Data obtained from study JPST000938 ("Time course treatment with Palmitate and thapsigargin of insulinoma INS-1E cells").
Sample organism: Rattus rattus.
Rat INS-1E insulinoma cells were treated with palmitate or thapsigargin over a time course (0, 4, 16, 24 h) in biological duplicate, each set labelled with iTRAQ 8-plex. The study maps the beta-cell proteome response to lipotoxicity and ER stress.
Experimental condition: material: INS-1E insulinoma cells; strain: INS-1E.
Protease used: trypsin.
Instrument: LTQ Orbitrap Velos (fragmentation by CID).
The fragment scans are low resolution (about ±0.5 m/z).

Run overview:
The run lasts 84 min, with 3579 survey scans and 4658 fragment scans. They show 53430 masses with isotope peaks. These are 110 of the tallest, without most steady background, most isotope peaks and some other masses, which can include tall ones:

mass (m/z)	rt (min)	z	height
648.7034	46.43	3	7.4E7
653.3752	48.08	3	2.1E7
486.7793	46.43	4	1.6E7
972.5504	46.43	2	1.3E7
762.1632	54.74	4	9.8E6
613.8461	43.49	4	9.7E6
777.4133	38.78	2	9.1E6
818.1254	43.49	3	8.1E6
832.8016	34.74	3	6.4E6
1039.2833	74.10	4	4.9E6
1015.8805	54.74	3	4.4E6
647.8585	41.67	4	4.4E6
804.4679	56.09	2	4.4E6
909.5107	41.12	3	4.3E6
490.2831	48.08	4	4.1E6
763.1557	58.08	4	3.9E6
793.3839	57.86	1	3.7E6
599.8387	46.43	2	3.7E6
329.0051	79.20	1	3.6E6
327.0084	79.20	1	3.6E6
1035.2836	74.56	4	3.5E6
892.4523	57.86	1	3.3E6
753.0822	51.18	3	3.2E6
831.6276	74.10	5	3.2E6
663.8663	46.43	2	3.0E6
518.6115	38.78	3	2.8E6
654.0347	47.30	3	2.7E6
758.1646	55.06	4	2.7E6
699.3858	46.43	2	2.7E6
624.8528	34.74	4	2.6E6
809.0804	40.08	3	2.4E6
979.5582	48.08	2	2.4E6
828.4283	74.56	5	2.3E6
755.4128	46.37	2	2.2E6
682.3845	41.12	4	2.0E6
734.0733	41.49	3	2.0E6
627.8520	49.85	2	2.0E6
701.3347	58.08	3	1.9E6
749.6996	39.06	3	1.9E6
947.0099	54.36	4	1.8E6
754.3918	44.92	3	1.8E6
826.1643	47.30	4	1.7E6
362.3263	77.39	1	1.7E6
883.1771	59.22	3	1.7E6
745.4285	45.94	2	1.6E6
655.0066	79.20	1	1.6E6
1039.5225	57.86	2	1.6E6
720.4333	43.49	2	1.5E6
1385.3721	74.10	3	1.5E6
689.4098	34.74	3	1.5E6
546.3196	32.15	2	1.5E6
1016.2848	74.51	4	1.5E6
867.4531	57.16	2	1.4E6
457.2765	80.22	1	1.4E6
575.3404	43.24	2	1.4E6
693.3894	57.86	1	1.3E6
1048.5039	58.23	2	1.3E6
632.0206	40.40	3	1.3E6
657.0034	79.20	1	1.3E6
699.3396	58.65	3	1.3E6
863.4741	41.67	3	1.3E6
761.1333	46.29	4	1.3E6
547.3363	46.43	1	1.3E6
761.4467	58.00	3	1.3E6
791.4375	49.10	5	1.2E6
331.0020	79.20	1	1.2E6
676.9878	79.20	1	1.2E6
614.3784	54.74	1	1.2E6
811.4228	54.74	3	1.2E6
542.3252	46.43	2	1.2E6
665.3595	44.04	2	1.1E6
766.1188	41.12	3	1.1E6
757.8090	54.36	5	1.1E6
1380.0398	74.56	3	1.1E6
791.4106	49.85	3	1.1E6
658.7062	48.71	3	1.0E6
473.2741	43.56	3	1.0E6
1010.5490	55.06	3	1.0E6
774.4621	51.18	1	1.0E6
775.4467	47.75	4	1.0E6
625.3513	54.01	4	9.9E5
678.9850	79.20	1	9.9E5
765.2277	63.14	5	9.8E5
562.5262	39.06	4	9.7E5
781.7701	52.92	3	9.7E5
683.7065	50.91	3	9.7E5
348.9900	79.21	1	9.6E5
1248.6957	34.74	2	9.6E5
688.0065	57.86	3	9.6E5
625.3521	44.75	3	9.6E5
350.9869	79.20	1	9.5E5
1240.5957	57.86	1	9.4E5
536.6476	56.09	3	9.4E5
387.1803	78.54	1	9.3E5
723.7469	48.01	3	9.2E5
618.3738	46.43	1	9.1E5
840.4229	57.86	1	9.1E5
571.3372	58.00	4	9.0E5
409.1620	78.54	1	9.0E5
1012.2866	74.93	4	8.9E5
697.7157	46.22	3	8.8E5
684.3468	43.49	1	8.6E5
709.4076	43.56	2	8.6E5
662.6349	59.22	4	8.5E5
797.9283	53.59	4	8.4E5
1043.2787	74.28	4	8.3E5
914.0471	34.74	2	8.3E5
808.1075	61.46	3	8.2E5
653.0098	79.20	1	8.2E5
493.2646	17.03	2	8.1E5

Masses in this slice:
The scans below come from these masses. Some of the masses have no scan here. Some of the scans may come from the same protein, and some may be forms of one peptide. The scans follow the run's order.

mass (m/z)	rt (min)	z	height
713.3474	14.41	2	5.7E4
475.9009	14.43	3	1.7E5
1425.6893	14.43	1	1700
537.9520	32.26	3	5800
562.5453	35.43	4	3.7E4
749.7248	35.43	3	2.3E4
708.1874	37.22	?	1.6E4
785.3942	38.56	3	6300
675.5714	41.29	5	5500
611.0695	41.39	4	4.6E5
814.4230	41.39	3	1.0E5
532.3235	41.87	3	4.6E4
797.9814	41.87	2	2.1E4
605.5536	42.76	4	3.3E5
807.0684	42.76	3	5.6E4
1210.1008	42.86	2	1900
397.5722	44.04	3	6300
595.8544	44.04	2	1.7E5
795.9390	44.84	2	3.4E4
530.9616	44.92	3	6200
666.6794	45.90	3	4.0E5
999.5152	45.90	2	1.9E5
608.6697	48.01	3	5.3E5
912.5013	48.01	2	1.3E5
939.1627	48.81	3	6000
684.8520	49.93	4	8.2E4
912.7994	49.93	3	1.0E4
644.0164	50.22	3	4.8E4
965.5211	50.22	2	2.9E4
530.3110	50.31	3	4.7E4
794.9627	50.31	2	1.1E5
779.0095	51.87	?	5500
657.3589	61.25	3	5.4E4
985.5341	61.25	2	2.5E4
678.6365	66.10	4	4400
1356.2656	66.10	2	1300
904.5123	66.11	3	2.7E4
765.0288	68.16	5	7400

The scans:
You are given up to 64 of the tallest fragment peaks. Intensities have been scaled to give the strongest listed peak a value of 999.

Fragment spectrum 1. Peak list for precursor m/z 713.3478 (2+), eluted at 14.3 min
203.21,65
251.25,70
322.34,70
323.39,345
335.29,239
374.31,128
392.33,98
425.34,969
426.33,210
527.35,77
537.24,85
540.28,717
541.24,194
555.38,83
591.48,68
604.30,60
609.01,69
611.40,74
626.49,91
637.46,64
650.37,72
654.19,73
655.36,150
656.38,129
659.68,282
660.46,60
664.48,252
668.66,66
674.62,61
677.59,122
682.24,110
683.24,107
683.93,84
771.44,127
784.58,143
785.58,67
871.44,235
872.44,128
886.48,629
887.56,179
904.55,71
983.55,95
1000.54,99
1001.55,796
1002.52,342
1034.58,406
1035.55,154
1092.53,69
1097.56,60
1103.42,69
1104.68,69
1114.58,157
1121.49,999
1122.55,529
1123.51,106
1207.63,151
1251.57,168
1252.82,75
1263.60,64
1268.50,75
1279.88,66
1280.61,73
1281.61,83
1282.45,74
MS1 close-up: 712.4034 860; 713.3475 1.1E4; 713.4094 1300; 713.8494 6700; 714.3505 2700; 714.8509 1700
Candidate: [iTRAQ8plex]-SYSEDDIHR - 0.99
From: YTH domain-containing family protein (Ythdf1, F7F2Q6, Rattus norvegicus)
Peak identities: 425.34 (y3+) | 1001.55 (b6+) | 540.28 (y4+) | 886.48 (b5+) | 1034.58 (y8+) | 1002.52 (b6+ iso1) | 871.44 (y7+) | 426.33 (y3+ iso1) | 541.24 (y4+ iso1) | 887.56 (b5+ iso1) | 1251.57 (b8+) | 1114.58 (b7+) | 1035.55 (y8+ iso1) | 655.36 (y5+) | 784.58 (y6+) | 872.44 (y7+ iso1) | 771.44 (b4+) | 392.33 (b1+) | 983.55 (b6-H2O+) | 626.49 (b8++) | 537.24 (b2-H2O+) | 555.38 (b2+) | 527.35 (a2+) | 785.58 (y6+ iso1) | 637.46 (y5-H2O+) | 1097.56 (b7-NH3+)

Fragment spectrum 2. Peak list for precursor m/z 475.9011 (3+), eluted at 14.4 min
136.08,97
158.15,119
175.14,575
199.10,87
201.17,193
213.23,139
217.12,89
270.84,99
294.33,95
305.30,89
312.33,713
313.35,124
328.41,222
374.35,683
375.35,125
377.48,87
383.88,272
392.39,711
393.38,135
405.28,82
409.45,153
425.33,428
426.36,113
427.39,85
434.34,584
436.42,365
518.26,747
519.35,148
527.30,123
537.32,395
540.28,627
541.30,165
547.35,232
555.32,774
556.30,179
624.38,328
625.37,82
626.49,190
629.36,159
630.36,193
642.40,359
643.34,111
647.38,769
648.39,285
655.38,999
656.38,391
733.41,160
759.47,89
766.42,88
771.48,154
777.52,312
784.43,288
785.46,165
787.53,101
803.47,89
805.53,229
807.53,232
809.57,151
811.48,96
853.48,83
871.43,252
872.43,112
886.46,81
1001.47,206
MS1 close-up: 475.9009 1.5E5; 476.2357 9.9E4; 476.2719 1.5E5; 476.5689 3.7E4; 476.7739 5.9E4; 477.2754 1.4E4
Same neutral mass as scan 1, in a different charge state and at about the same time. Shared peaks include that scan's b5+, b6+, b8++, y3+, y4+, y5+, y6+ and y7+.
Candidate: [iTRAQ8plex]-SYSEDDIHR - 0.99
From: YTH domain-containing family protein (Ythdf1, F7F2Q6, Rattus norvegicus)
Peak identities: 655.38 (y5+) | 555.32 (b2+) | 312.33 (y2+) | 392.39 (b1+) | 540.28 (y4+) | 175.14 (y1+) | 425.33 (y3+) | 537.32 (b2-H2O+) | 656.38 (y5+ iso1) | 436.42 (y7++) | 642.40 (b3+) | 624.38 (b3-H2O+) | 784.43 (y6+) | 871.43 (y7+) | 328.41 (y5++) | 1001.47 (b6+) | 626.49 (b8++) | 556.30 (b2+ iso1) | 785.46 (y6+ iso1) | 541.30 (y4+ iso1) | 771.48 (b4+) | 213.23 (y3++ or y5-H2O+++) | 393.38 (b1+ iso1) | 527.30 (a2+) | 158.15 (y1-NH3+) | 426.36 (y3+ iso1) | 872.43 (y7+ iso1) | 643.34 (b3+ iso1) | 270.84 (y4++) | 136.08 (Imm-Y) | 766.42 (y6-H2O+) | 377.48 (b4-H2O++) | 853.48 (y7-H2O+) | 625.37 (b3-H2O+ iso1) | 886.46 (b5+)

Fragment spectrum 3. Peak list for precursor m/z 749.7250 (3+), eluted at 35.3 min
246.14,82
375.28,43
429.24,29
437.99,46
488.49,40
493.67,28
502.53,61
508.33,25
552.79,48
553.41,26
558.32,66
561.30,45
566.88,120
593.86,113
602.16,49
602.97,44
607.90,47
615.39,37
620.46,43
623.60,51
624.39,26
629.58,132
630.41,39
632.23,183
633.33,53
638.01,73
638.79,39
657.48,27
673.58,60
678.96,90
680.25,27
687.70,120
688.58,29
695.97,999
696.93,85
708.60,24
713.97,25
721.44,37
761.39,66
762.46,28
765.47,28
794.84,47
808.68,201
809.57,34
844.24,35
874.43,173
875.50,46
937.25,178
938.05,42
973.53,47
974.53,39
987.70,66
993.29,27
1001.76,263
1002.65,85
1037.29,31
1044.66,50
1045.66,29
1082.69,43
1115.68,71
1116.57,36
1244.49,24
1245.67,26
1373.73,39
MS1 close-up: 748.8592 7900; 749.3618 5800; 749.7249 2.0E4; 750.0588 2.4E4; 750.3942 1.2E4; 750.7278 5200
Candidate: [iTRAQ8plex]-RRQEEEAAVLEAGEEAR - 0.99
From: Myosin heavy chain 14 (Myh14, A0A8I6A9A3, Rattus norvegicus)
Peak identities: 1001.76 (b15++) | 808.68 (b11++) | 632.23 (y6+) | 937.25 (b14++) | 874.43 (y8+ or b4+) | 566.88 (b6++) | 687.70 (b9++ or y13++) | 246.14 (y2+) | 638.01 (b8++) | 761.39 (y7+) | 558.32 (y11++) | 633.33 (y6+ iso1) | 1044.66 (y10+) | 973.53 (y9+) | 561.30 (y5+) | 375.28 (y3+) | 844.24 (b12++) | 1037.29 (b16++) | 1045.66 (y10+ iso1) | 762.46 (y7+ iso1) | 1244.49 (y12+)

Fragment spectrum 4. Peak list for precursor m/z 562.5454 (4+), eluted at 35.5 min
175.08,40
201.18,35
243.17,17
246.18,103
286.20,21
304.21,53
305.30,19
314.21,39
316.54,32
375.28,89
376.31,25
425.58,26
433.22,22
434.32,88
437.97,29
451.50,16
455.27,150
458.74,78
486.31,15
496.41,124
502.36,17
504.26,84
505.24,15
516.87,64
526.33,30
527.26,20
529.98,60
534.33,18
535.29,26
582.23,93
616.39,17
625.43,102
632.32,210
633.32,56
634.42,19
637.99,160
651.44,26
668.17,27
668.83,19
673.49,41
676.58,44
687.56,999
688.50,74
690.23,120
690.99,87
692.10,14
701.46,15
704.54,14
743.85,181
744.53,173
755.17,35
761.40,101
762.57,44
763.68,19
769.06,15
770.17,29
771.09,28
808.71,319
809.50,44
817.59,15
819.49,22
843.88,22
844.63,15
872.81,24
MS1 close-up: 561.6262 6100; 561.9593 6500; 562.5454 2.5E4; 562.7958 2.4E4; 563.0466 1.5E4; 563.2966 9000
Same neutral mass as scan 3, at another charge and at about the same time. Shared peaks include that scan's b8++, b11++, b12++, y2+, y3+, y6+ and y7+.
Candidate: [iTRAQ8plex]-RRQEEEAAVLEAGEEAR - 0.99
From: Myosin heavy chain 14 (Myh14, A0A8I6A9A3, Rattus norvegicus)
Peak identities: 687.56 (b9++ or y13++) | 808.71 (b11++) | 632.32 (y6+) | 743.85 (b10++) | 637.99 (b8++) | 496.41 (b10+++) | 246.18 (y2+) | 761.40 (y7+) | 582.23 (b13+++) | 375.28 (y3+) | 504.26 (y4+) | 633.32 (y6+ iso1) | 762.57 (y7+ iso1) | 175.08 (y1+) | 376.31 (y3+ iso1) | 843.88 (b12++) | 505.24 (y4+ iso1)

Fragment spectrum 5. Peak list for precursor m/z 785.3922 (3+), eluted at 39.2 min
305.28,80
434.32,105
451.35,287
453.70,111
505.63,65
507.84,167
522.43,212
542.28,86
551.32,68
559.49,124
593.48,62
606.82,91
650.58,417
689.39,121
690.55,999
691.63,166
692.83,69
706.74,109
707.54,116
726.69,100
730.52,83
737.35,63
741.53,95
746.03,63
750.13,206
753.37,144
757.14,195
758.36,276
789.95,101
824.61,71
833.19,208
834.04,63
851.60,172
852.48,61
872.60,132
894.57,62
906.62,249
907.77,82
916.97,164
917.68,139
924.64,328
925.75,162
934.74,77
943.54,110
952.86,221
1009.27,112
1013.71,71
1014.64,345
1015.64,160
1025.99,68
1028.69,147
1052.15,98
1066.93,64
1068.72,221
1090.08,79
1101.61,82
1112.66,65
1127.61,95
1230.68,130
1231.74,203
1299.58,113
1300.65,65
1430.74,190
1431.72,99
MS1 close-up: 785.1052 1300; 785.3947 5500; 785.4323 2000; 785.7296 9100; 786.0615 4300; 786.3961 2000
Candidate: [iTRAQ8plex]-EAM[Oxidation]QAYSESLM[Oxidation]SPAAK[iTRAQ8plex] - 0.90
From: Scavenger receptor class B member 1 (Scarb1, P97943, Rattus norvegicus)
Peak identities: 690.55 (y4+) | 650.58 (b9-H2O++) | 1014.64 (b6+) | 924.64 (y6+) | 451.35 (y1+) | 906.62 (y6-H2O+) | 522.43 (y2+) | 833.19 (b12++) | 1430.74 (b10+) | 851.60 (b5+) | 691.63 (y4+ iso1) | 916.97 (b14++) | 1015.64 (b6+ iso1) | 872.60 (b13-H2O++) | 1230.68 (b8+) | 943.54 (b15-H2O++) | 434.32 (b1+) | 1431.72 (b10+ iso1) | 907.77 (y6-H2O+ iso1) | 1101.61 (b7+) | 551.32 (b7++) | 593.48 (y3+) | 852.48 (b5+ iso1)

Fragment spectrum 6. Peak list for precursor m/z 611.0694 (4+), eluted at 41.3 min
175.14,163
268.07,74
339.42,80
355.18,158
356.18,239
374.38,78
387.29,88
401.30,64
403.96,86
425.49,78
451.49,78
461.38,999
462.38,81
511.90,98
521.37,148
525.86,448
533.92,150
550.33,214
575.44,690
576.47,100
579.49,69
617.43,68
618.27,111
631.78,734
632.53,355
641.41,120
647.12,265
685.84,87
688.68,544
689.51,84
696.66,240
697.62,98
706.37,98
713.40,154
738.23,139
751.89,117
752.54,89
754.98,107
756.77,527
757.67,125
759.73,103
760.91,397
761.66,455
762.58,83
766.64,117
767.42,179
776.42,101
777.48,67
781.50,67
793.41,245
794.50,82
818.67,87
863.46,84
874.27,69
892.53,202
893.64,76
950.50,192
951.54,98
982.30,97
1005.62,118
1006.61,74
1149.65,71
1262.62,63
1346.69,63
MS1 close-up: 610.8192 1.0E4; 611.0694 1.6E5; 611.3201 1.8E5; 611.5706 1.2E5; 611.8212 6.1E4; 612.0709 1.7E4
Candidate: [iTRAQ8plex]-SEREDEVLLVSSSRYPDR - 0.99
From: Diphosphoinositol polyphosphate phosphohydrolase 3-alpha (Nudt11, D3ZYH3, Rattus norvegicus)
Peak identities: 461.38 (b5++) | 631.78 (b8++ or b14+++) | 575.44 (b7++) | 688.68 (b9++) | 756.77 (b17+++) | 525.86 (b6++) | 760.91 (y13++) | 647.12 (y11++) | 793.41 (y6+) | 696.66 (y12++) | 550.33 (y4+) | 950.50 (y8-NH3+) | 175.14 (y1+) | 533.92 (y9++) | 521.37 (b2+) | 738.23 (b10++) | 641.41 (y16+++) | 751.89 (y13-H2O++) | 776.42 (y6-NH3+) | 706.37 (y5+) | 951.54 (y8-NH3+ iso1) | 387.29 (y3+) | 818.67 (y14++) | 685.84 (b15+++) | 403.96 (b4++) | 863.46 (y7-NH3+) | 794.50 (y6+ iso1) | 339.42 (b3++) | 1149.65 (b7+) | 781.50 (b11++) | 1262.62 (b8+)

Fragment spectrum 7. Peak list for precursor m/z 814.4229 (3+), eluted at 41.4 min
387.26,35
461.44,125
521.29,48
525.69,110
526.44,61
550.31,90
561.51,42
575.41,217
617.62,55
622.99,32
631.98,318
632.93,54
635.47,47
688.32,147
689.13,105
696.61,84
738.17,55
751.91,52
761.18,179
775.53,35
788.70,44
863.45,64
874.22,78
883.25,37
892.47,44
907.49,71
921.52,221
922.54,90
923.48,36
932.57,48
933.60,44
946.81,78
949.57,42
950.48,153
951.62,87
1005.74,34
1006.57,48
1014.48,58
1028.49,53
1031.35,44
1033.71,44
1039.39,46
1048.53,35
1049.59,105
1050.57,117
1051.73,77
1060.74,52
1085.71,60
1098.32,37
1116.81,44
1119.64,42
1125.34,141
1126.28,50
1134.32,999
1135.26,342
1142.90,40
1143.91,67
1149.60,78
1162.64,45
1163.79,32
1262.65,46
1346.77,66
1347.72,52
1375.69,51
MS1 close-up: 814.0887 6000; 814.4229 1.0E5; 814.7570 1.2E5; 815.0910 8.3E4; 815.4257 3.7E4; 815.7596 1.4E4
The same neutral mass as scan 6, in a different charge state and at about the same time. The peaks in common include scan 6's b7+, b7++, b8+, b10++, y3+, y4+, y12++ and y13++.
Candidate: [iTRAQ8plex]-SEREDEVLLVSSSRYPDR - 0.99
From: Diphosphoinositol polyphosphate phosphohydrolase 3-alpha (Nudt11, D3ZYH3, Rattus norvegicus)
Peak identities: 1134.32 (b17++) | 631.98 (b8++) | 921.52 (b5+) | 575.41 (b7++) | 761.18 (y13++) | 950.48 (y8-NH3+) | 688.32 (b9++ or y5-H2O+) | 1125.34 (b17-H2O++) | 461.44 (b5++) | 1050.57 (b6+) | 525.69 (b6++ or y9-NH3++) | 1049.59 (y9-NH3+) | 550.31 (y4+) | 922.54 (b5+ iso1) | 951.62 (y8-NH3+ iso1) | 696.61 (y12++) | 1149.60 (b7+) | 1051.73 (b6+ iso1) | 863.45 (y7-NH3+) | 738.17 (b10++) | 1375.69 (b9+) | 521.29 (b2+) | 1262.65 (b8+) | 949.57 (y8-H2O+) | 883.25 (y15++) | 387.26 (y3+)

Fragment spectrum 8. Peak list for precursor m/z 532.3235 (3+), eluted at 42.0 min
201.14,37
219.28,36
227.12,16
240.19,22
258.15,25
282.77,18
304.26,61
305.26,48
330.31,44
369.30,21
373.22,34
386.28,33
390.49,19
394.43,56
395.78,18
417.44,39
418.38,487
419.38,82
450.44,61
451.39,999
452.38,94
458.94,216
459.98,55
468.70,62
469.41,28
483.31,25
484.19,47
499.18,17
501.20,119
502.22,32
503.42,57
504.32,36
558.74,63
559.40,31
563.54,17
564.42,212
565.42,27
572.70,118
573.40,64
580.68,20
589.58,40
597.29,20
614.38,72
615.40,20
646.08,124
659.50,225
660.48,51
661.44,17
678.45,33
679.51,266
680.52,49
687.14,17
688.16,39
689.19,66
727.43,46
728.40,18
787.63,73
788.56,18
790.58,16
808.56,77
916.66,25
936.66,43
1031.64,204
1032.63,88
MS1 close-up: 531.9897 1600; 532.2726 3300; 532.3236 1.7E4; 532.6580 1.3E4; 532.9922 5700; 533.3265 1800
Candidate: [iTRAQ8plex]-LIQQEDIK[iTRAQ8plex] - 0.99
From: L-2-hydroxyglutarate dehydrogenase, mitochondrial (L2hgdh, D3ZVS2, Rattus norvegicus)
Peak identities: 451.39 (y1+) | 418.38 (b1+) | 679.51 (y3+) | 659.50 (b3+) | 458.94 (b5++) | 564.42 (y2+) | 1031.64 (b6+) | 572.70 (b7++) | 452.38 (y1+ iso1) | 1032.63 (b6+ iso1) | 419.38 (b1+ iso1) | 808.56 (y4+) | 787.63 (b4+) | 503.42 (a2+) | 394.43 (b4++) | 660.48 (b3+ iso1) | 680.52 (y3+ iso1) | 936.66 (y5+) | 589.58 (y7++) | 565.42 (y2+ iso1) | 916.66 (b5+) | 788.56 (b4+ iso1)

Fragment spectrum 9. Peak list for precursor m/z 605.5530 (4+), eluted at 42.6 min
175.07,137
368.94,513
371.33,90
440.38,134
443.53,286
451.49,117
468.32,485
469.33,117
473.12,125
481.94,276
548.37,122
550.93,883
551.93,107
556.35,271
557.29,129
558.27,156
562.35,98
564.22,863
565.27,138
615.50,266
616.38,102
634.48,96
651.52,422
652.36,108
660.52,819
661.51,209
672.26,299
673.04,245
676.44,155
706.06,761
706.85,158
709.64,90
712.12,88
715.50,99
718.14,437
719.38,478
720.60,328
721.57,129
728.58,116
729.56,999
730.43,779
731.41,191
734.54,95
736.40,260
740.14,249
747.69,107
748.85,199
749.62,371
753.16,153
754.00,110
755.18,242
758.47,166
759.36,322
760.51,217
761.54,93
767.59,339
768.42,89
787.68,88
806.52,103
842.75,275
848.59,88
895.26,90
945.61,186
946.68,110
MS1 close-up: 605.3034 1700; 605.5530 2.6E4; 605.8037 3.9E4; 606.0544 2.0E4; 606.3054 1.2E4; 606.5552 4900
Candidate: [iTRAQ8plex]-YFDRVDENNPEYLRER - 0.99
From: Alpha-adducin (Add1, Q63028, Rattus norvegicus)
Peak identities: 729.56 (b9++) | 550.93 (b6++) | 564.22 (y13+++) | 660.52 (y10++) | 368.94 (y5++) | 468.32 (b1+) | 718.14 (y11++) | 651.52 (y15+++ or y10-H2O++) | 767.59 (y12++) | 481.94 (y7++) | 842.75 (b11++) | 556.35 (y4-NH3+) | 615.50 (b2+ or b7++) | 736.40 (y5+) | 175.07 (y1+) | 440.38 (a1+) | 557.29 (y4-NH3+ iso1) | 469.33 (b1+ iso1)

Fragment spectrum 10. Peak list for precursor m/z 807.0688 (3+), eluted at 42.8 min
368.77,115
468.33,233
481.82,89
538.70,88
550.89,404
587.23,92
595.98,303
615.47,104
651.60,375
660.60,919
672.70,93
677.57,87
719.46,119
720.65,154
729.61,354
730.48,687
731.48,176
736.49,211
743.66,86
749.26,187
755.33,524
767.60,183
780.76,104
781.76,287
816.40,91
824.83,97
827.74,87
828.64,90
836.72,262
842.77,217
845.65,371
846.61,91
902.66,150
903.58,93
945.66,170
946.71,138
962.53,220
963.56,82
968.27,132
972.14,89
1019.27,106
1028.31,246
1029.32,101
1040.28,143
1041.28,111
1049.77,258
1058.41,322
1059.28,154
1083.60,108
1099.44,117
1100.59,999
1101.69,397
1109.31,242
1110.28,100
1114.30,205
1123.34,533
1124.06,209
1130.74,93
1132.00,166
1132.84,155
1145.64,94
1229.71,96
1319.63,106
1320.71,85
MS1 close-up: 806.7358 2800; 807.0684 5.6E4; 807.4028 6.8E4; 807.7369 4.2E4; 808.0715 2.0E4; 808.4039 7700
Same neutral mass as scan 9, at another charge and at about the same time. Recurring here: that scan's b6++, b9++, b11++, y5+, y5++, y7++, y10++ and y12++.
Candidate: [iTRAQ8plex]-YFDRVDENNPEYLRER - 0.99
From: Alpha-adducin (Add1, Q63028, Rattus norvegicus)
Peak identities: 1100.59 (b6+) | 660.60 (y10++) | 730.48 (b3+) | 1123.34 (b15++) | 550.89 (b6++) | 1101.69 (b6+ iso1) | 651.60 (y15+++ or y10-H2O++) | 845.65 (y13++) | 729.61 (b9++) | 1058.41 (b14++) | 595.98 (y9++) | 468.33 (b1+) | 962.53 (y7+) | 842.77 (b11++) | 736.49 (y5+) | 767.60 (y12++) | 731.48 (b3+ iso1) | 719.46 (y5-NH3+) | 368.77 (y5++) | 1083.60 (b6-NH3+) | 1319.63 (y10+) | 615.47 (b2+ or b7++) | 1229.71 (b7+) | 672.70 (b8++) | 481.82 (y7++) | 1320.71 (y10+ iso1) | 963.56 (y7+ iso1)

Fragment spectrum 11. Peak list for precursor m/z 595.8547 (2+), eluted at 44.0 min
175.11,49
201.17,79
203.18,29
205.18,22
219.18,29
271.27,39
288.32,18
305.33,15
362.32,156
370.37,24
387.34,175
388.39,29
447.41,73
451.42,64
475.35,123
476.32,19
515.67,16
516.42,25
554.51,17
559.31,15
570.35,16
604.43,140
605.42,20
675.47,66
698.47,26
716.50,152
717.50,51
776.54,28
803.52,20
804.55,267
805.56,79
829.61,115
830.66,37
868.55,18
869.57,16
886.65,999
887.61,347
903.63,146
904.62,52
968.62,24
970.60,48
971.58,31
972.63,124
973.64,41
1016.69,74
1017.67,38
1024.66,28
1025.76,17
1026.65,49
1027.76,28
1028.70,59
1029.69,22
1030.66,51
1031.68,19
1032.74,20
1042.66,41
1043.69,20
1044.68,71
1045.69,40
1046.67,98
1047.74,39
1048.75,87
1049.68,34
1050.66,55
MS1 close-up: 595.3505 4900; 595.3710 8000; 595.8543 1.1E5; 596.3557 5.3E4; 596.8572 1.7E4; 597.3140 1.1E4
Candidate: [iTRAQ8plex]-GLEAEVLR - 0.99
From: Myosin heavy chain 14 (Myh14, A0A8I6A9A3, Rattus norvegicus)
Peak identities: 804.55 (b5+) | 387.34 (y3+) | 362.32 (b1+) | 716.50 (y6+) | 903.63 (b6+) | 604.43 (b3+) | 475.35 (b2+) | 829.61 (y7+) | 805.56 (b5+ iso1) | 1016.69 (b7+) | 447.41 (a2+) | 675.47 (b4+) | 904.62 (b6+ iso1) | 717.50 (y6+ iso1) | 175.11 (y1+) | 271.27 (y2-NH3+) | 1017.67 (b7+ iso1) | 830.66 (y7+ iso1) | 388.39 (y3+ iso1) | 776.54 (a5+) | 698.47 (y6-H2O+) | 516.42 (y4+) | 370.37 (y3-NH3+) | 605.42 (b3+ iso1) | 476.32 (b2+ iso1) | 288.32 (y2+)

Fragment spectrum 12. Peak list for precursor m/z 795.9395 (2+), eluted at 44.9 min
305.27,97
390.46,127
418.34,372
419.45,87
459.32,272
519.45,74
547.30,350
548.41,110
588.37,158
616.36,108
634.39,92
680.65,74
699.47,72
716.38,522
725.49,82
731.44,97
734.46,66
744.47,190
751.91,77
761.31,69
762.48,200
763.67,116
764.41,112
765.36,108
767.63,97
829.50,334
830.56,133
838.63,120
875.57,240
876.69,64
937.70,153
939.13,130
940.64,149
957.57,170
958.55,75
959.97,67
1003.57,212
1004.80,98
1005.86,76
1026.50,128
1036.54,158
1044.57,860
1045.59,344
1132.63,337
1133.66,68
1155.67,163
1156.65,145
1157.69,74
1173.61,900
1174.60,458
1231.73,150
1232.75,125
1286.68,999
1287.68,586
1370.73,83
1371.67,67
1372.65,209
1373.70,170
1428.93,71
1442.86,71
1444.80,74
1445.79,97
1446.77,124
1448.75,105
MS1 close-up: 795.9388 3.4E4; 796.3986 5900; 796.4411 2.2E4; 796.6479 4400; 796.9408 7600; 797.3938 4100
Candidate: [iTRAQ8plex]-LESQLQEVQGR - 0.99
From: Myosin heavy chain 14 (Myh14, A0A8I6A9A3, Rattus norvegicus)
Peak identities: 1173.61 (y10+) | 1044.57 (y9+) | 716.38 (y6+) | 1174.60 (y10+ iso1) | 418.34 (b1+) | 547.30 (b2+) | 1045.59 (y9+ iso1) | 1132.63 (b7+) | 829.50 (y7+) | 459.32 (y4+) | 875.57 (b5+) | 1003.57 (b6+) | 762.48 (b4+) | 744.47 (b4-H2O+) | 957.57 (y8+) | 1155.67 (y10-H2O+) | 588.37 (y5+) | 1231.73 (b8+) | 830.56 (y7+ iso1) | 1026.50 (y9-H2O+) | 390.46 (a1+) | 1232.75 (b8+ iso1) | 763.67 (b4+ iso1) | 548.41 (b2+ iso1) | 616.36 (b3-H2O+) | 634.39 (b3+) | 419.45 (b1+ iso1) | 958.55 (y8+ iso1) | 519.45 (a2+) | 699.47 (y6-NH3+) | 1133.66 (b7+ iso1) | 734.46 (a4+) | 876.69 (b5+ iso1)

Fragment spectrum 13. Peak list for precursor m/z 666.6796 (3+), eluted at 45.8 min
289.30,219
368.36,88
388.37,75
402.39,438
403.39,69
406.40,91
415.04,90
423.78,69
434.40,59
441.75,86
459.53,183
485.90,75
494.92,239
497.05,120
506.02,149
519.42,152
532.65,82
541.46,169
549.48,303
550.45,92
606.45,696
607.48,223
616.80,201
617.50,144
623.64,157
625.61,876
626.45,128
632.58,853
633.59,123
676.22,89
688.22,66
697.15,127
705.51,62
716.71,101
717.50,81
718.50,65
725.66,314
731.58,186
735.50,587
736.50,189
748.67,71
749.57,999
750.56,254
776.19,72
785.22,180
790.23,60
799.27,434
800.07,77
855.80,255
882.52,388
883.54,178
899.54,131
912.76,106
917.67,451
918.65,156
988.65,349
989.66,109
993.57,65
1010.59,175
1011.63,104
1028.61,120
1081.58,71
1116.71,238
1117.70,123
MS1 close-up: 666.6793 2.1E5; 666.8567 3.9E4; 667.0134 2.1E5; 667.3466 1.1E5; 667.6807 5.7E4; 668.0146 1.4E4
Candidate: [iTRAQ8plex]-TLETPAAQM[Oxidation]EGFLNR - 0.99
From: Spectrin beta chain (Sptbn1, A6JQC5, Rattus norvegicus)
Peak identities: 749.57 (b4+) | 625.61 (y11++) | 632.58 (b9++) | 606.45 (y5+) | 735.50 (y6+) | 917.67 (b6+) | 402.39 (y3+) | 799.27 (b12++) | 882.52 (y7+) | 988.65 (b7+) | 725.66 (b11++) | 549.48 (y4+) | 855.80 (b13++) | 750.56 (b4+ iso1) | 494.92 (b7++) | 1116.71 (b8+) | 607.48 (y5+ iso1) | 289.30 (y2+) | 736.50 (y6+ iso1) | 731.58 (b4-H2O+ or y13-H2O++) | 883.54 (y7+ iso1) | 1010.59 (y8+) | 541.46 (y9++) | 623.64 (b9-H2O++) | 918.65 (b6+ iso1) | 519.42 (b2+) | 506.02 (y8++) | 899.54 (b6-H2O+) | 697.15 (b10++) | 1117.70 (b8+ iso1) | 989.66 (b7+ iso1) | 912.76 (b14++) | 1011.63 (y8+ iso1) | 716.71 (b11-H2O++) | 550.45 (y4+ iso1) | 406.40 (b1+) | 676.22 (y12++) | 368.36 (y6++) | 441.75 (y7++) | 485.90 (b7-H2O++) | 1081.58 (y9+) | 403.39 (y3+ iso1) | 993.57 (y8-NH3+) | 790.23 (b12-H2O++)

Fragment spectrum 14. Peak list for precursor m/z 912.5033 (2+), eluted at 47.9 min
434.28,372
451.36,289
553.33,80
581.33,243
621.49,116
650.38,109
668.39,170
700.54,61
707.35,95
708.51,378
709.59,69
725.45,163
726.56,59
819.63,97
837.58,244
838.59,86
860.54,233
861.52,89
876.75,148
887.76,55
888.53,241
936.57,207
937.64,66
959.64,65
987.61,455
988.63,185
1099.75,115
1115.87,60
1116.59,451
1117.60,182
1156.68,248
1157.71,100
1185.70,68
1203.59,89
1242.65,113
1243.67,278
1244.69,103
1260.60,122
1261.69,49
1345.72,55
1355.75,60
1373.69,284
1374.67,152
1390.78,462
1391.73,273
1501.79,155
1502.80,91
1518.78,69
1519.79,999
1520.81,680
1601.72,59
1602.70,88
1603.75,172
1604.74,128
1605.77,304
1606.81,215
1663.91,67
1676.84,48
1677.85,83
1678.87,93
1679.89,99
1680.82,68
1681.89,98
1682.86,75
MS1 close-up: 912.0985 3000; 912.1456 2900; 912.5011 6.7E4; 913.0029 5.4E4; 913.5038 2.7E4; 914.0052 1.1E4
Candidate: [iTRAQ8plex]-EFSGYVESGLK[iTRAQ8plex] - 0.99
From: Annexin (Anxa7, F7F6D1, Rattus norvegicus)
Peak identities: 1390.78 (y10+) | 987.61 (b6+) | 1116.59 (b7+) | 708.51 (y4+) | 434.28 (b1+) | 451.36 (y1+) | 1373.69 (b10+) | 1243.67 (y9+) | 1391.73 (y10+ iso1) | 1156.68 (y8+) | 837.58 (y5+) | 581.33 (b2+) | 888.53 (b5+) | 936.57 (y6+) | 988.63 (b6+ iso1) | 1117.60 (b7+ iso1) | 668.39 (b3+) | 725.45 (b4+) | 1374.67 (b10+ iso1) | 1260.60 (b9+) | 621.49 (y3+) | 1099.75 (y7+) | 1242.65 (b9-H2O+) | 650.38 (b3-H2O+) | 1244.69 (y9+ iso1) | 1157.71 (y8+ iso1) | 707.35 (b4-H2O+) | 1203.59 (b8+) | 838.59 (y5+ iso1) | 553.33 (a2+) | 709.59 (y4+ iso1) | 1185.70 (b8-H2O+) | 937.64 (y6+ iso1) | 959.64 (a6+) | 1355.75 (b10-H2O+) | 726.56 (b4+ iso1) | 1345.72 (a10+) | 1261.69 (b9+ iso1)

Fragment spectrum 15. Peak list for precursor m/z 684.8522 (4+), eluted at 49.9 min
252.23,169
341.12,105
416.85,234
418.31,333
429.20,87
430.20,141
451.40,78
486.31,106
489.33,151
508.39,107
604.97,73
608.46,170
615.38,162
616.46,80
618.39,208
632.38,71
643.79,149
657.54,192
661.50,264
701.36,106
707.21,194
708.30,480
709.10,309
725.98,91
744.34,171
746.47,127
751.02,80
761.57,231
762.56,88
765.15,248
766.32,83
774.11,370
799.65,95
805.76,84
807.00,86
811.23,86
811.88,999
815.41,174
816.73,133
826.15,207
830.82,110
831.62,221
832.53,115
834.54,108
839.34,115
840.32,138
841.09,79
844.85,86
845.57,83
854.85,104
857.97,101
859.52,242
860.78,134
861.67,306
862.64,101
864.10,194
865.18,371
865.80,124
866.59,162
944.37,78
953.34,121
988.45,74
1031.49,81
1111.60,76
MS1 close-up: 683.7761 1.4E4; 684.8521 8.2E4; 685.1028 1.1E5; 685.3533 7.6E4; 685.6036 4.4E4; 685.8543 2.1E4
Candidate: [iTRAQ8plex]-LAEQLRAEAELC[Carbamidomethyl]SEAEETRAR - 0.99
From: Myosin heavy chain 14 (Myh14, A0A8I6A9A3, Rattus norvegicus)
Peak identities: 708.30 (b10++) | 774.11 (y20+++) | 418.31 (b1+) | 861.67 (y15++) | 661.50 (y11++) | 765.15 (b11++) | 859.52 (b5+) | 416.85 (y7++) | 761.57 (y13++) | 618.39 (b3+) | 826.15 (y14++) | 815.41 (y7-NH3+) | 608.46 (b8++) | 252.23 (y4++) | 489.33 (b2+) | 746.47 (b4+) | 953.34 (b14++) | 486.31 (y4-NH3+) | 725.98 (y12++) | 1031.49 (y9-NH3+) | 988.45 (b15++) | 604.97 (y10++) | 632.38 (y5+)

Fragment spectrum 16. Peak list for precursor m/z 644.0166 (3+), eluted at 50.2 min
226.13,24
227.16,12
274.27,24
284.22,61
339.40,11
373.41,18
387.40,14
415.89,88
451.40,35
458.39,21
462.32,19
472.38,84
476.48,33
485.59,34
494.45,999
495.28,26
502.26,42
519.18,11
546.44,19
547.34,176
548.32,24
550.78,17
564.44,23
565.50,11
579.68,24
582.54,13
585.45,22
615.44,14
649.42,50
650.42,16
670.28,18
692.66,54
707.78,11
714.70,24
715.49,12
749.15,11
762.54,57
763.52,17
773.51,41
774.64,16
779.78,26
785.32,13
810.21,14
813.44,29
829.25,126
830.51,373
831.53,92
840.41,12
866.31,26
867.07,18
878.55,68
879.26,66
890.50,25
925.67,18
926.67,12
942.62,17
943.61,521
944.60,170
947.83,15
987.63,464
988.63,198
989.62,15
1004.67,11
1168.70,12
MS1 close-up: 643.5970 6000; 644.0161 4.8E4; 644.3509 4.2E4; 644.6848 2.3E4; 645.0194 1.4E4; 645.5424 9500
Candidate: [iTRAQ8plex]-GNAPEGLPQLM[Oxidation]EVVR - 0.99
From: CCR4-NOT transcription complex, subunit 1 (Cnot1, G3V7M0, Rattus norvegicus)
Peak identities: 494.45 (y8++) | 943.61 (b7+) | 987.63 (y8+) | 830.51 (b6+) | 988.63 (y8+ iso1) | 547.34 (b3+) | 944.60 (b7+ iso1) | 829.25 (b13++) | 831.53 (b6+ iso1) | 415.89 (b6++) | 472.38 (b7++) | 878.55 (b14++) | 762.54 (y6+) | 692.66 (y12++) | 649.42 (y5+) | 502.26 (y4+) | 773.51 (b5+) | 476.48 (b2+) | 813.44 (b6-NH3+) | 890.50 (y7+) | 579.68 (y10++) | 274.27 (y2+) | 548.32 (b3+ iso1) | 458.39 (b2-H2O+) | 763.52 (y6+ iso1) | 774.64 (b5+ iso1) | 650.42 (y5+ iso1) | 1168.70 (b9+)

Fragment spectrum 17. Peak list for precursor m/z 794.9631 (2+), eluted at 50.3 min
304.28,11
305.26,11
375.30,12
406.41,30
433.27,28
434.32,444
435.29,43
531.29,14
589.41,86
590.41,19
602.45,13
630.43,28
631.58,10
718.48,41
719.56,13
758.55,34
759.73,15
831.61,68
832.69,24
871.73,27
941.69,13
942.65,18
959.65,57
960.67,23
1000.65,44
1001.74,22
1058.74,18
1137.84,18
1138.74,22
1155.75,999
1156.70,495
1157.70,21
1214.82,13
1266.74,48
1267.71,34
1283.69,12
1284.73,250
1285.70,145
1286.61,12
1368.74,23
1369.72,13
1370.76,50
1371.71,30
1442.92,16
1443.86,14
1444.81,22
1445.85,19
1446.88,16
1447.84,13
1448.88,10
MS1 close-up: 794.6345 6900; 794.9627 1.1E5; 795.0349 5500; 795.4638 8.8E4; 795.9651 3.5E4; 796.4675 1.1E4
Candidate: [iTRAQ8plex]-EPVQLETLSIR - 0.99
From: Small nuclear ribonucleoprotein Sm D1 (Snrpd1, A6KNE7, Rattus norvegicus)
Peak identities: 1155.75 (y10+) | 1156.70 (y10+ iso1) | 434.32 (b1+) | 1284.73 (b9-NH3+) | 1285.70 (b9-NH3+ iso1) | 589.41 (y5+) | 831.61 (y7+) | 959.65 (y8+) | 1000.65 (b6+) | 435.29 (b1+ iso1) | 718.48 (y6+) | 758.55 (b4+) | 406.41 (a1+) | 630.43 (b3+) | 871.73 (b5+) | 832.69 (y7+ iso1) | 960.67 (y8+ iso1) | 1001.74 (b6+ iso1) | 1138.74 (y10-NH3+) | 590.41 (y5+ iso1) | 759.73 (b4+ iso1) | 719.56 (y6+ iso1) | 602.45 (a3+) | 375.30 (y3+) | 631.58 (b3+ iso1)

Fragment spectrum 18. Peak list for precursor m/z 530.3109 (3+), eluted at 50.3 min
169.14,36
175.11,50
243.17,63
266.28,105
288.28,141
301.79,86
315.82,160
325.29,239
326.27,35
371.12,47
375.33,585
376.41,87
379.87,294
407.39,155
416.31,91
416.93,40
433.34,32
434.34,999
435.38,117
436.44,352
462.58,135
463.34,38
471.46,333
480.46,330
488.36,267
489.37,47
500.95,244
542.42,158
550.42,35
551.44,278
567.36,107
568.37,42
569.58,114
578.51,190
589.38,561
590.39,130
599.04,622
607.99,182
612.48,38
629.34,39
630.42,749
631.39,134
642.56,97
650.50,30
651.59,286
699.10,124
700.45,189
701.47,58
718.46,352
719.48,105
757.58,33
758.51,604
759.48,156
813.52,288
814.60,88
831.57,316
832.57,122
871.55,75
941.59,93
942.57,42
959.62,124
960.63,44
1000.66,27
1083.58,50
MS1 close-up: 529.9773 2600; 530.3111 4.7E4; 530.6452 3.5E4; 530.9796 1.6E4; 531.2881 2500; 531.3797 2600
Same neutral mass as scan 17, in a different charge state and at about the same time. The peaks in common include scan 17's b4+, b5+, b6+, y3+, y5+, y6+, y7+ and y8+.
Candidate: [iTRAQ8plex]-EPVQLETLSIR - 0.99
From: Small nuclear ribonucleoprotein Sm D1 (Snrpd1, A6KNE7, Rattus norvegicus)
Peak identities: 434.34 (b1+) | 630.42 (b3+) | 599.04 (b8-H2O++) | 758.51 (b4+) | 375.33 (y3+) | 589.38 (y5+) | 436.44 (b5++) | 718.46 (y6+) | 480.46 (y8++) | 831.57 (y7+) | 813.52 (y7-H2O+) | 651.59 (b9++) | 551.44 (b7++) | 488.36 (y4+) | 500.95 (b6++) | 578.51 (y10++) | 700.45 (y6-H2O+) | 607.99 (b8++) | 542.42 (b7-H2O++) | 759.48 (b4+ iso1) | 407.39 (y7-H2O++) | 288.28 (y2+) | 631.39 (b3+ iso1) | 590.39 (y5+ iso1) | 699.10 (b10-H2O++) | 959.62 (y8+) | 832.57 (y7+ iso1) | 435.38 (b1+ iso1) | 569.58 (y10-H2O++) | 719.48 (y6+ iso1) | 642.56 (b9-H2O++) | 941.59 (y8-H2O+) | 416.31 (y7++) | 814.60 (y7-H2O+ iso1) | 376.41 (y3+ iso1) | 871.55 (b5+) | 1083.58 (b7-H2O+) | 175.11 (y1+) | 489.37 (y4+ iso1) | 960.63 (y8+ iso1) | 612.48 (b3-H2O+) | 1000.66 (b6+)

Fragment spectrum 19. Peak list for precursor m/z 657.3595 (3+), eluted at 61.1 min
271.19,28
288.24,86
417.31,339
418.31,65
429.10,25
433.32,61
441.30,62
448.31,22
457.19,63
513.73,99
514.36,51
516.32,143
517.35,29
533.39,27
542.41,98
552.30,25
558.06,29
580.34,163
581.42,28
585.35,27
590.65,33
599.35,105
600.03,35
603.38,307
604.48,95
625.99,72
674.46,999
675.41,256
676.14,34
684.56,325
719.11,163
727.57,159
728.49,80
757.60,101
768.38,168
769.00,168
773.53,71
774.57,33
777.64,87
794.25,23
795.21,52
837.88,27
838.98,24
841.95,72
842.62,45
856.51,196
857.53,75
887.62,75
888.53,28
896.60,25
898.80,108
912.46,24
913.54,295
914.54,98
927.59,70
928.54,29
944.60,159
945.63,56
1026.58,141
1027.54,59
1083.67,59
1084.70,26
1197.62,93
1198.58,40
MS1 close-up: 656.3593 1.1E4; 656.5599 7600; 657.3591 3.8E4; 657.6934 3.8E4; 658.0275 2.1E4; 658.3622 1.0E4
Candidate: [iTRAQ8plex]-GAFFEGLGNVASVELR - 0.99
From: Similar to human chromosome 17 open reading frame 75 (C10h17orf75, D3ZEJ9, Rattus norvegicus)
Peak identities: 674.46 (y6+) | 417.31 (y3+) | 684.56 (b11++) | 603.38 (y5+) | 913.54 (b6+) | 675.41 (y6+ iso1) | 856.51 (b5+) | 768.38 (b13-H2O++) | 580.34 (b3+) | 719.11 (b12-H2O++) | 944.60 (y9+) | 727.57 (b4+) | 516.32 (y4+) | 1026.58 (b7+) | 898.80 (b15++) | 599.35 (b9++) | 914.54 (b6+ iso1) | 542.41 (b8++) | 604.48 (y5+ iso1) | 1197.62 (b9+) | 777.64 (b13++) | 288.24 (y2+) | 728.49 (b4+ iso1) | 857.53 (b5+ iso1) | 887.62 (y8+) | 841.95 (b14++) | 773.53 (y7+) | 418.31 (y3+ iso1) | 433.32 (b2+) | 1027.54 (b7+ iso1) | 1083.67 (b8+) | 945.63 (y9+ iso1) | 1198.58 (b9+ iso1) | 774.57 (y7+ iso1) | 517.35 (y4+ iso1) | 558.06 (y11++) | 581.42 (b3+ iso1) | 888.53 (y8+ iso1) | 271.19 (y2-NH3+) | 585.35 (y5-H2O+) | 533.39 (b8-H2O++) | 1084.70 (b8+ iso1) | 552.30 (a3+)

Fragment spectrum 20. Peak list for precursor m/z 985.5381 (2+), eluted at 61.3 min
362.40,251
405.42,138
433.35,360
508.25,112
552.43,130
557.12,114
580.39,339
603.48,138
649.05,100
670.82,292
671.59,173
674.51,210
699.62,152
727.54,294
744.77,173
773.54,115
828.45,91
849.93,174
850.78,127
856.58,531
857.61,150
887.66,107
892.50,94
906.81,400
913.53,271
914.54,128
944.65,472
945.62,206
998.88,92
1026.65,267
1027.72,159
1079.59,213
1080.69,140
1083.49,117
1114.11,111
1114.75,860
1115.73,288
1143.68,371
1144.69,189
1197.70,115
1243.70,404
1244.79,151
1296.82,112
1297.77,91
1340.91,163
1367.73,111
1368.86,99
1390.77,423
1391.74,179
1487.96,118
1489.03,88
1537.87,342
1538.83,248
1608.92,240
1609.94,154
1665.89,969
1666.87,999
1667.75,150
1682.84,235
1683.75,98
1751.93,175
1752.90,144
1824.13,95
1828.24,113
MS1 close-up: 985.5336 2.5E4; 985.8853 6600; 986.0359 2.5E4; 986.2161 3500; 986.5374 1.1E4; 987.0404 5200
Same neutral mass as scan 19, in a different charge state and at about the same time. Recurring here: that scan's b6+, b7+, b9+, y5+, y6+, y7+, y8+ and y9+.
Candidate: [iTRAQ8plex]-GAFFEGLGNVASVELR - 0.99
From: Similar to human chromosome 17 open reading frame 75 (C10h17orf75, D3ZEJ9, Rattus norvegicus)
Peak identities: 1666.87 (b14-NH3+ iso1) | 1665.89 (b14-NH3+) | 1114.75 (y11+) | 856.58 (b5+) | 944.65 (y9+) | 1390.77 (y13+) | 1243.70 (y12+) | 433.35 (b2+) | 1537.87 (y14+) | 580.39 (b3+) | 727.54 (b4+) | 1115.73 (y11+ iso1) | 913.53 (b6+) | 1026.65 (b7+) | 362.40 (b1+) | 1538.83 (y14+ iso1) | 1608.92 (y15+) | 1682.84 (b14+) | 674.51 (y6+) | 945.62 (y9+ iso1) | 1391.74 (y13+ iso1) | 1027.72 (b7+ iso1) | 1609.94 (y15+ iso1) | 1244.79 (y12+ iso1) | 857.61 (b5+ iso1) | 405.42 (a2+) | 603.48 (y5+) | 552.43 (a3+) | 914.54 (b6+ iso1) | 773.54 (y7+) | 1197.70 (b9+) | 1296.82 (b10+) | 1367.73 (b11+) | 887.66 (y8+) | 1368.86 (b11+ iso1) | 1683.75 (b14+ iso1) | 828.45 (a5+) | 1297.77 (b10+ iso1)

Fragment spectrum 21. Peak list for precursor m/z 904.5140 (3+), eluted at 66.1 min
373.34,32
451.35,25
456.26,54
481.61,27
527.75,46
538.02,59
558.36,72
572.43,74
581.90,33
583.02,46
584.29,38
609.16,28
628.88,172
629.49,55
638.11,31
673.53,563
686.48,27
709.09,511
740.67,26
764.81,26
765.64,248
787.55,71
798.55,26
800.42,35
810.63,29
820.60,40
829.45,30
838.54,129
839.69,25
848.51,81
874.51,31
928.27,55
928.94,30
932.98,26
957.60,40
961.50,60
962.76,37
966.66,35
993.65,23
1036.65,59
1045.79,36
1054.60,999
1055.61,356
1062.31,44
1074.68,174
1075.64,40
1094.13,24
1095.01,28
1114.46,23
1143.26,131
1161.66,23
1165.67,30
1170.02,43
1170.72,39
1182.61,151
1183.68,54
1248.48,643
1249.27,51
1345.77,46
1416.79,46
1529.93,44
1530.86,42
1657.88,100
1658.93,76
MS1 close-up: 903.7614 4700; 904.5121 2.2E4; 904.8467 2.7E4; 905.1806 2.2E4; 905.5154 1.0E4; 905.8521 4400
Candidate: [iTRAQ8plex]-TEEAILISLAALQPGLTQGGARPT - 0.99
From: 28S rRNA (uridine-N(3))-methyltransferase (Spout1, A0A8I5ZVR0, Rattus norvegicus)
Peak identities: 1054.60 (y11+) | 1248.48 (b22++) | 673.53 (b10++) | 709.09 (b11++) | 1055.61 (y11+ iso1) | 765.64 (b12++) | 1074.68 (b7+) | 628.88 (b9-H2O++) | 1182.61 (y12+) | 1657.88 (b13+) | 848.51 (b5+) | 1658.93 (b13+ iso1) | 558.36 (y6+) | 787.55 (y8+) | 961.50 (b6+) | 1036.65 (y11-H2O+) | 1183.68 (y12+ iso1) | 1345.77 (b10+) | 1416.79 (b11+) | 1529.93 (b12+) | 1530.86 (b12+ iso1) | 957.60 (y10+) | 1075.64 (b7+ iso1) | 373.34 (y3+) | 1165.67 (y12-NH3+) | 686.48 (y7+) | 1161.66 (b8+)

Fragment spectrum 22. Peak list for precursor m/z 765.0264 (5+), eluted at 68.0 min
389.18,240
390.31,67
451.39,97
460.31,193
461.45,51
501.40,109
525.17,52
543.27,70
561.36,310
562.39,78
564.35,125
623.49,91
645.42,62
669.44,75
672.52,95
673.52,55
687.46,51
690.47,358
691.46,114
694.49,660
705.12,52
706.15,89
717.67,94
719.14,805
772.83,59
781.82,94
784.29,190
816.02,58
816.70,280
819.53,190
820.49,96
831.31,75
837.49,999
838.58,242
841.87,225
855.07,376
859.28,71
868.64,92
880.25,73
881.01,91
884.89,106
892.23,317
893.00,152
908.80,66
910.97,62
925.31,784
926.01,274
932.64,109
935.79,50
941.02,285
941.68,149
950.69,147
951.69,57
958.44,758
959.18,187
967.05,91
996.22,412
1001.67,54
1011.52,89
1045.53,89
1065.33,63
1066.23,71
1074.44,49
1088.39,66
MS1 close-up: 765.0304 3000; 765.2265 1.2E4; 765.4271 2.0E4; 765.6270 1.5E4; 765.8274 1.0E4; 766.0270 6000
Candidate: no reliable match

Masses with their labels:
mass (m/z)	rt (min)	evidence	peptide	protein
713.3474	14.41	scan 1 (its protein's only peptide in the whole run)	[iTRAQ8plex]-SYSEDDIHR	Ythdf1 (rests on one peptide)
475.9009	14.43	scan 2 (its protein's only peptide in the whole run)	[iTRAQ8plex]-SYSEDDIHR	Ythdf1 (rests on one peptide)
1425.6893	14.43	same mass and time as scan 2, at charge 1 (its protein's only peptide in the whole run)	[iTRAQ8plex]-SYSEDDIHR	Ythdf1 (rests on one peptide)
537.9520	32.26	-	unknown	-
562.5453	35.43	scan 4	[iTRAQ8plex]-RRQEEEAAVLEAGEEAR	Myh14
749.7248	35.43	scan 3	[iTRAQ8plex]-RRQEEEAAVLEAGEEAR	Myh14
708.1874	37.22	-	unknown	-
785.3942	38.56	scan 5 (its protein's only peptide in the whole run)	[iTRAQ8plex]-EAM[Oxidation]QAYSESLM[Oxidation]SPAAK[iTRAQ8plex]	Scarb1 (rests on one peptide)
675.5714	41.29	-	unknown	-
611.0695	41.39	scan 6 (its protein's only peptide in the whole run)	[iTRAQ8plex]-SEREDEVLLVSSSRYPDR	Nudt11 (rests on one peptide)
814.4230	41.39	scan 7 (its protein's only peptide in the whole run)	[iTRAQ8plex]-SEREDEVLLVSSSRYPDR	Nudt11 (rests on one peptide)
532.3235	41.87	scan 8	[iTRAQ8plex]-LIQQEDIK[iTRAQ8plex]	L2hgdh
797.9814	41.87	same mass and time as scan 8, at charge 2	[iTRAQ8plex]-LIQQEDIK[iTRAQ8plex]	L2hgdh
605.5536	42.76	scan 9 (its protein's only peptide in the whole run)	[iTRAQ8plex]-YFDRVDENNPEYLRER	Add1 (rests on one peptide)
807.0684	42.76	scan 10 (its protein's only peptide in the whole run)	[iTRAQ8plex]-YFDRVDENNPEYLRER	Add1 (rests on one peptide)
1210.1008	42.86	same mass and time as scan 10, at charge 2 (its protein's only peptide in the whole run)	[iTRAQ8plex]-YFDRVDENNPEYLRER	Add1 (rests on one peptide)
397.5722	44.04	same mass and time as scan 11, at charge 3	[iTRAQ8plex]-GLEAEVLR	Myh14
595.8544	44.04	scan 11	[iTRAQ8plex]-GLEAEVLR	Myh14
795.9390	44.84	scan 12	[iTRAQ8plex]-LESQLQEVQGR	Myh14
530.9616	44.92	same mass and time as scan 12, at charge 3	[iTRAQ8plex]-LESQLQEVQGR	Myh14
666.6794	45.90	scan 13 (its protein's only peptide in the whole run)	[iTRAQ8plex]-TLETPAAQM[Oxidation]EGFLNR	Sptbn1 (rests on one peptide)
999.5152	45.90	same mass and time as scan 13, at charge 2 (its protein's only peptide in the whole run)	[iTRAQ8plex]-TLETPAAQM[Oxidation]EGFLNR	Sptbn1 (rests on one peptide)
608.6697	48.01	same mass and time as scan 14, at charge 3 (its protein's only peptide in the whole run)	[iTRAQ8plex]-EFSGYVESGLK[iTRAQ8plex]	Anxa7 (rests on one peptide)
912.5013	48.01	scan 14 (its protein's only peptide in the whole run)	[iTRAQ8plex]-EFSGYVESGLK[iTRAQ8plex]	Anxa7 (rests on one peptide)
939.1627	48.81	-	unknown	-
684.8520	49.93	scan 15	[iTRAQ8plex]-LAEQLRAEAELC[Carbamidomethyl]SEAEETRAR	Myh14
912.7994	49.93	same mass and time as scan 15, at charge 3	[iTRAQ8plex]-LAEQLRAEAELC[Carbamidomethyl]SEAEETRAR	Myh14
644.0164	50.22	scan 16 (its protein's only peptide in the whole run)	[iTRAQ8plex]-GNAPEGLPQLM[Oxidation]EVVR	Cnot1 (rests on one peptide)
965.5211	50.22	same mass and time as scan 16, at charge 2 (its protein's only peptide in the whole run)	[iTRAQ8plex]-GNAPEGLPQLM[Oxidation]EVVR	Cnot1 (rests on one peptide)
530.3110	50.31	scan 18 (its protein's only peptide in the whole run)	[iTRAQ8plex]-EPVQLETLSIR	Snrpd1 (rests on one peptide)
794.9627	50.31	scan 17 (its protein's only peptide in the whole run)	[iTRAQ8plex]-EPVQLETLSIR	Snrpd1 (rests on one peptide)
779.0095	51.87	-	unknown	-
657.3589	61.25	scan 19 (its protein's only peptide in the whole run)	[iTRAQ8plex]-GAFFEGLGNVASVELR	C10h17orf75 (rests on one peptide)
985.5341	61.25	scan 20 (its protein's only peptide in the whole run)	[iTRAQ8plex]-GAFFEGLGNVASVELR	C10h17orf75 (rests on one peptide)
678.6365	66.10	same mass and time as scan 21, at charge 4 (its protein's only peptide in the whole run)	[iTRAQ8plex]-TEEAILISLAALQPGLTQGGARPT	Spout1 (rests on one peptide)
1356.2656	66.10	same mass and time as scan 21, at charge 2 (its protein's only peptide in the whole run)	[iTRAQ8plex]-TEEAILISLAALQPGLTQGGARPT	Spout1 (rests on one peptide)
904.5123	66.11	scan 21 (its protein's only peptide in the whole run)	[iTRAQ8plex]-TEEAILISLAALQPGLTQGGARPT	Spout1 (rests on one peptide)
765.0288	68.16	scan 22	unknown	-

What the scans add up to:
- Scans 3, 4, 11, 12 and 15: 4 peptides of Myosin heavy chain 14 (Myh14, A0A8I6A9A3, Rattus norvegicus). These scans cover residues 954-974, 1319-1329, 1440-1456 and 1746-1753 of its 2041 residues.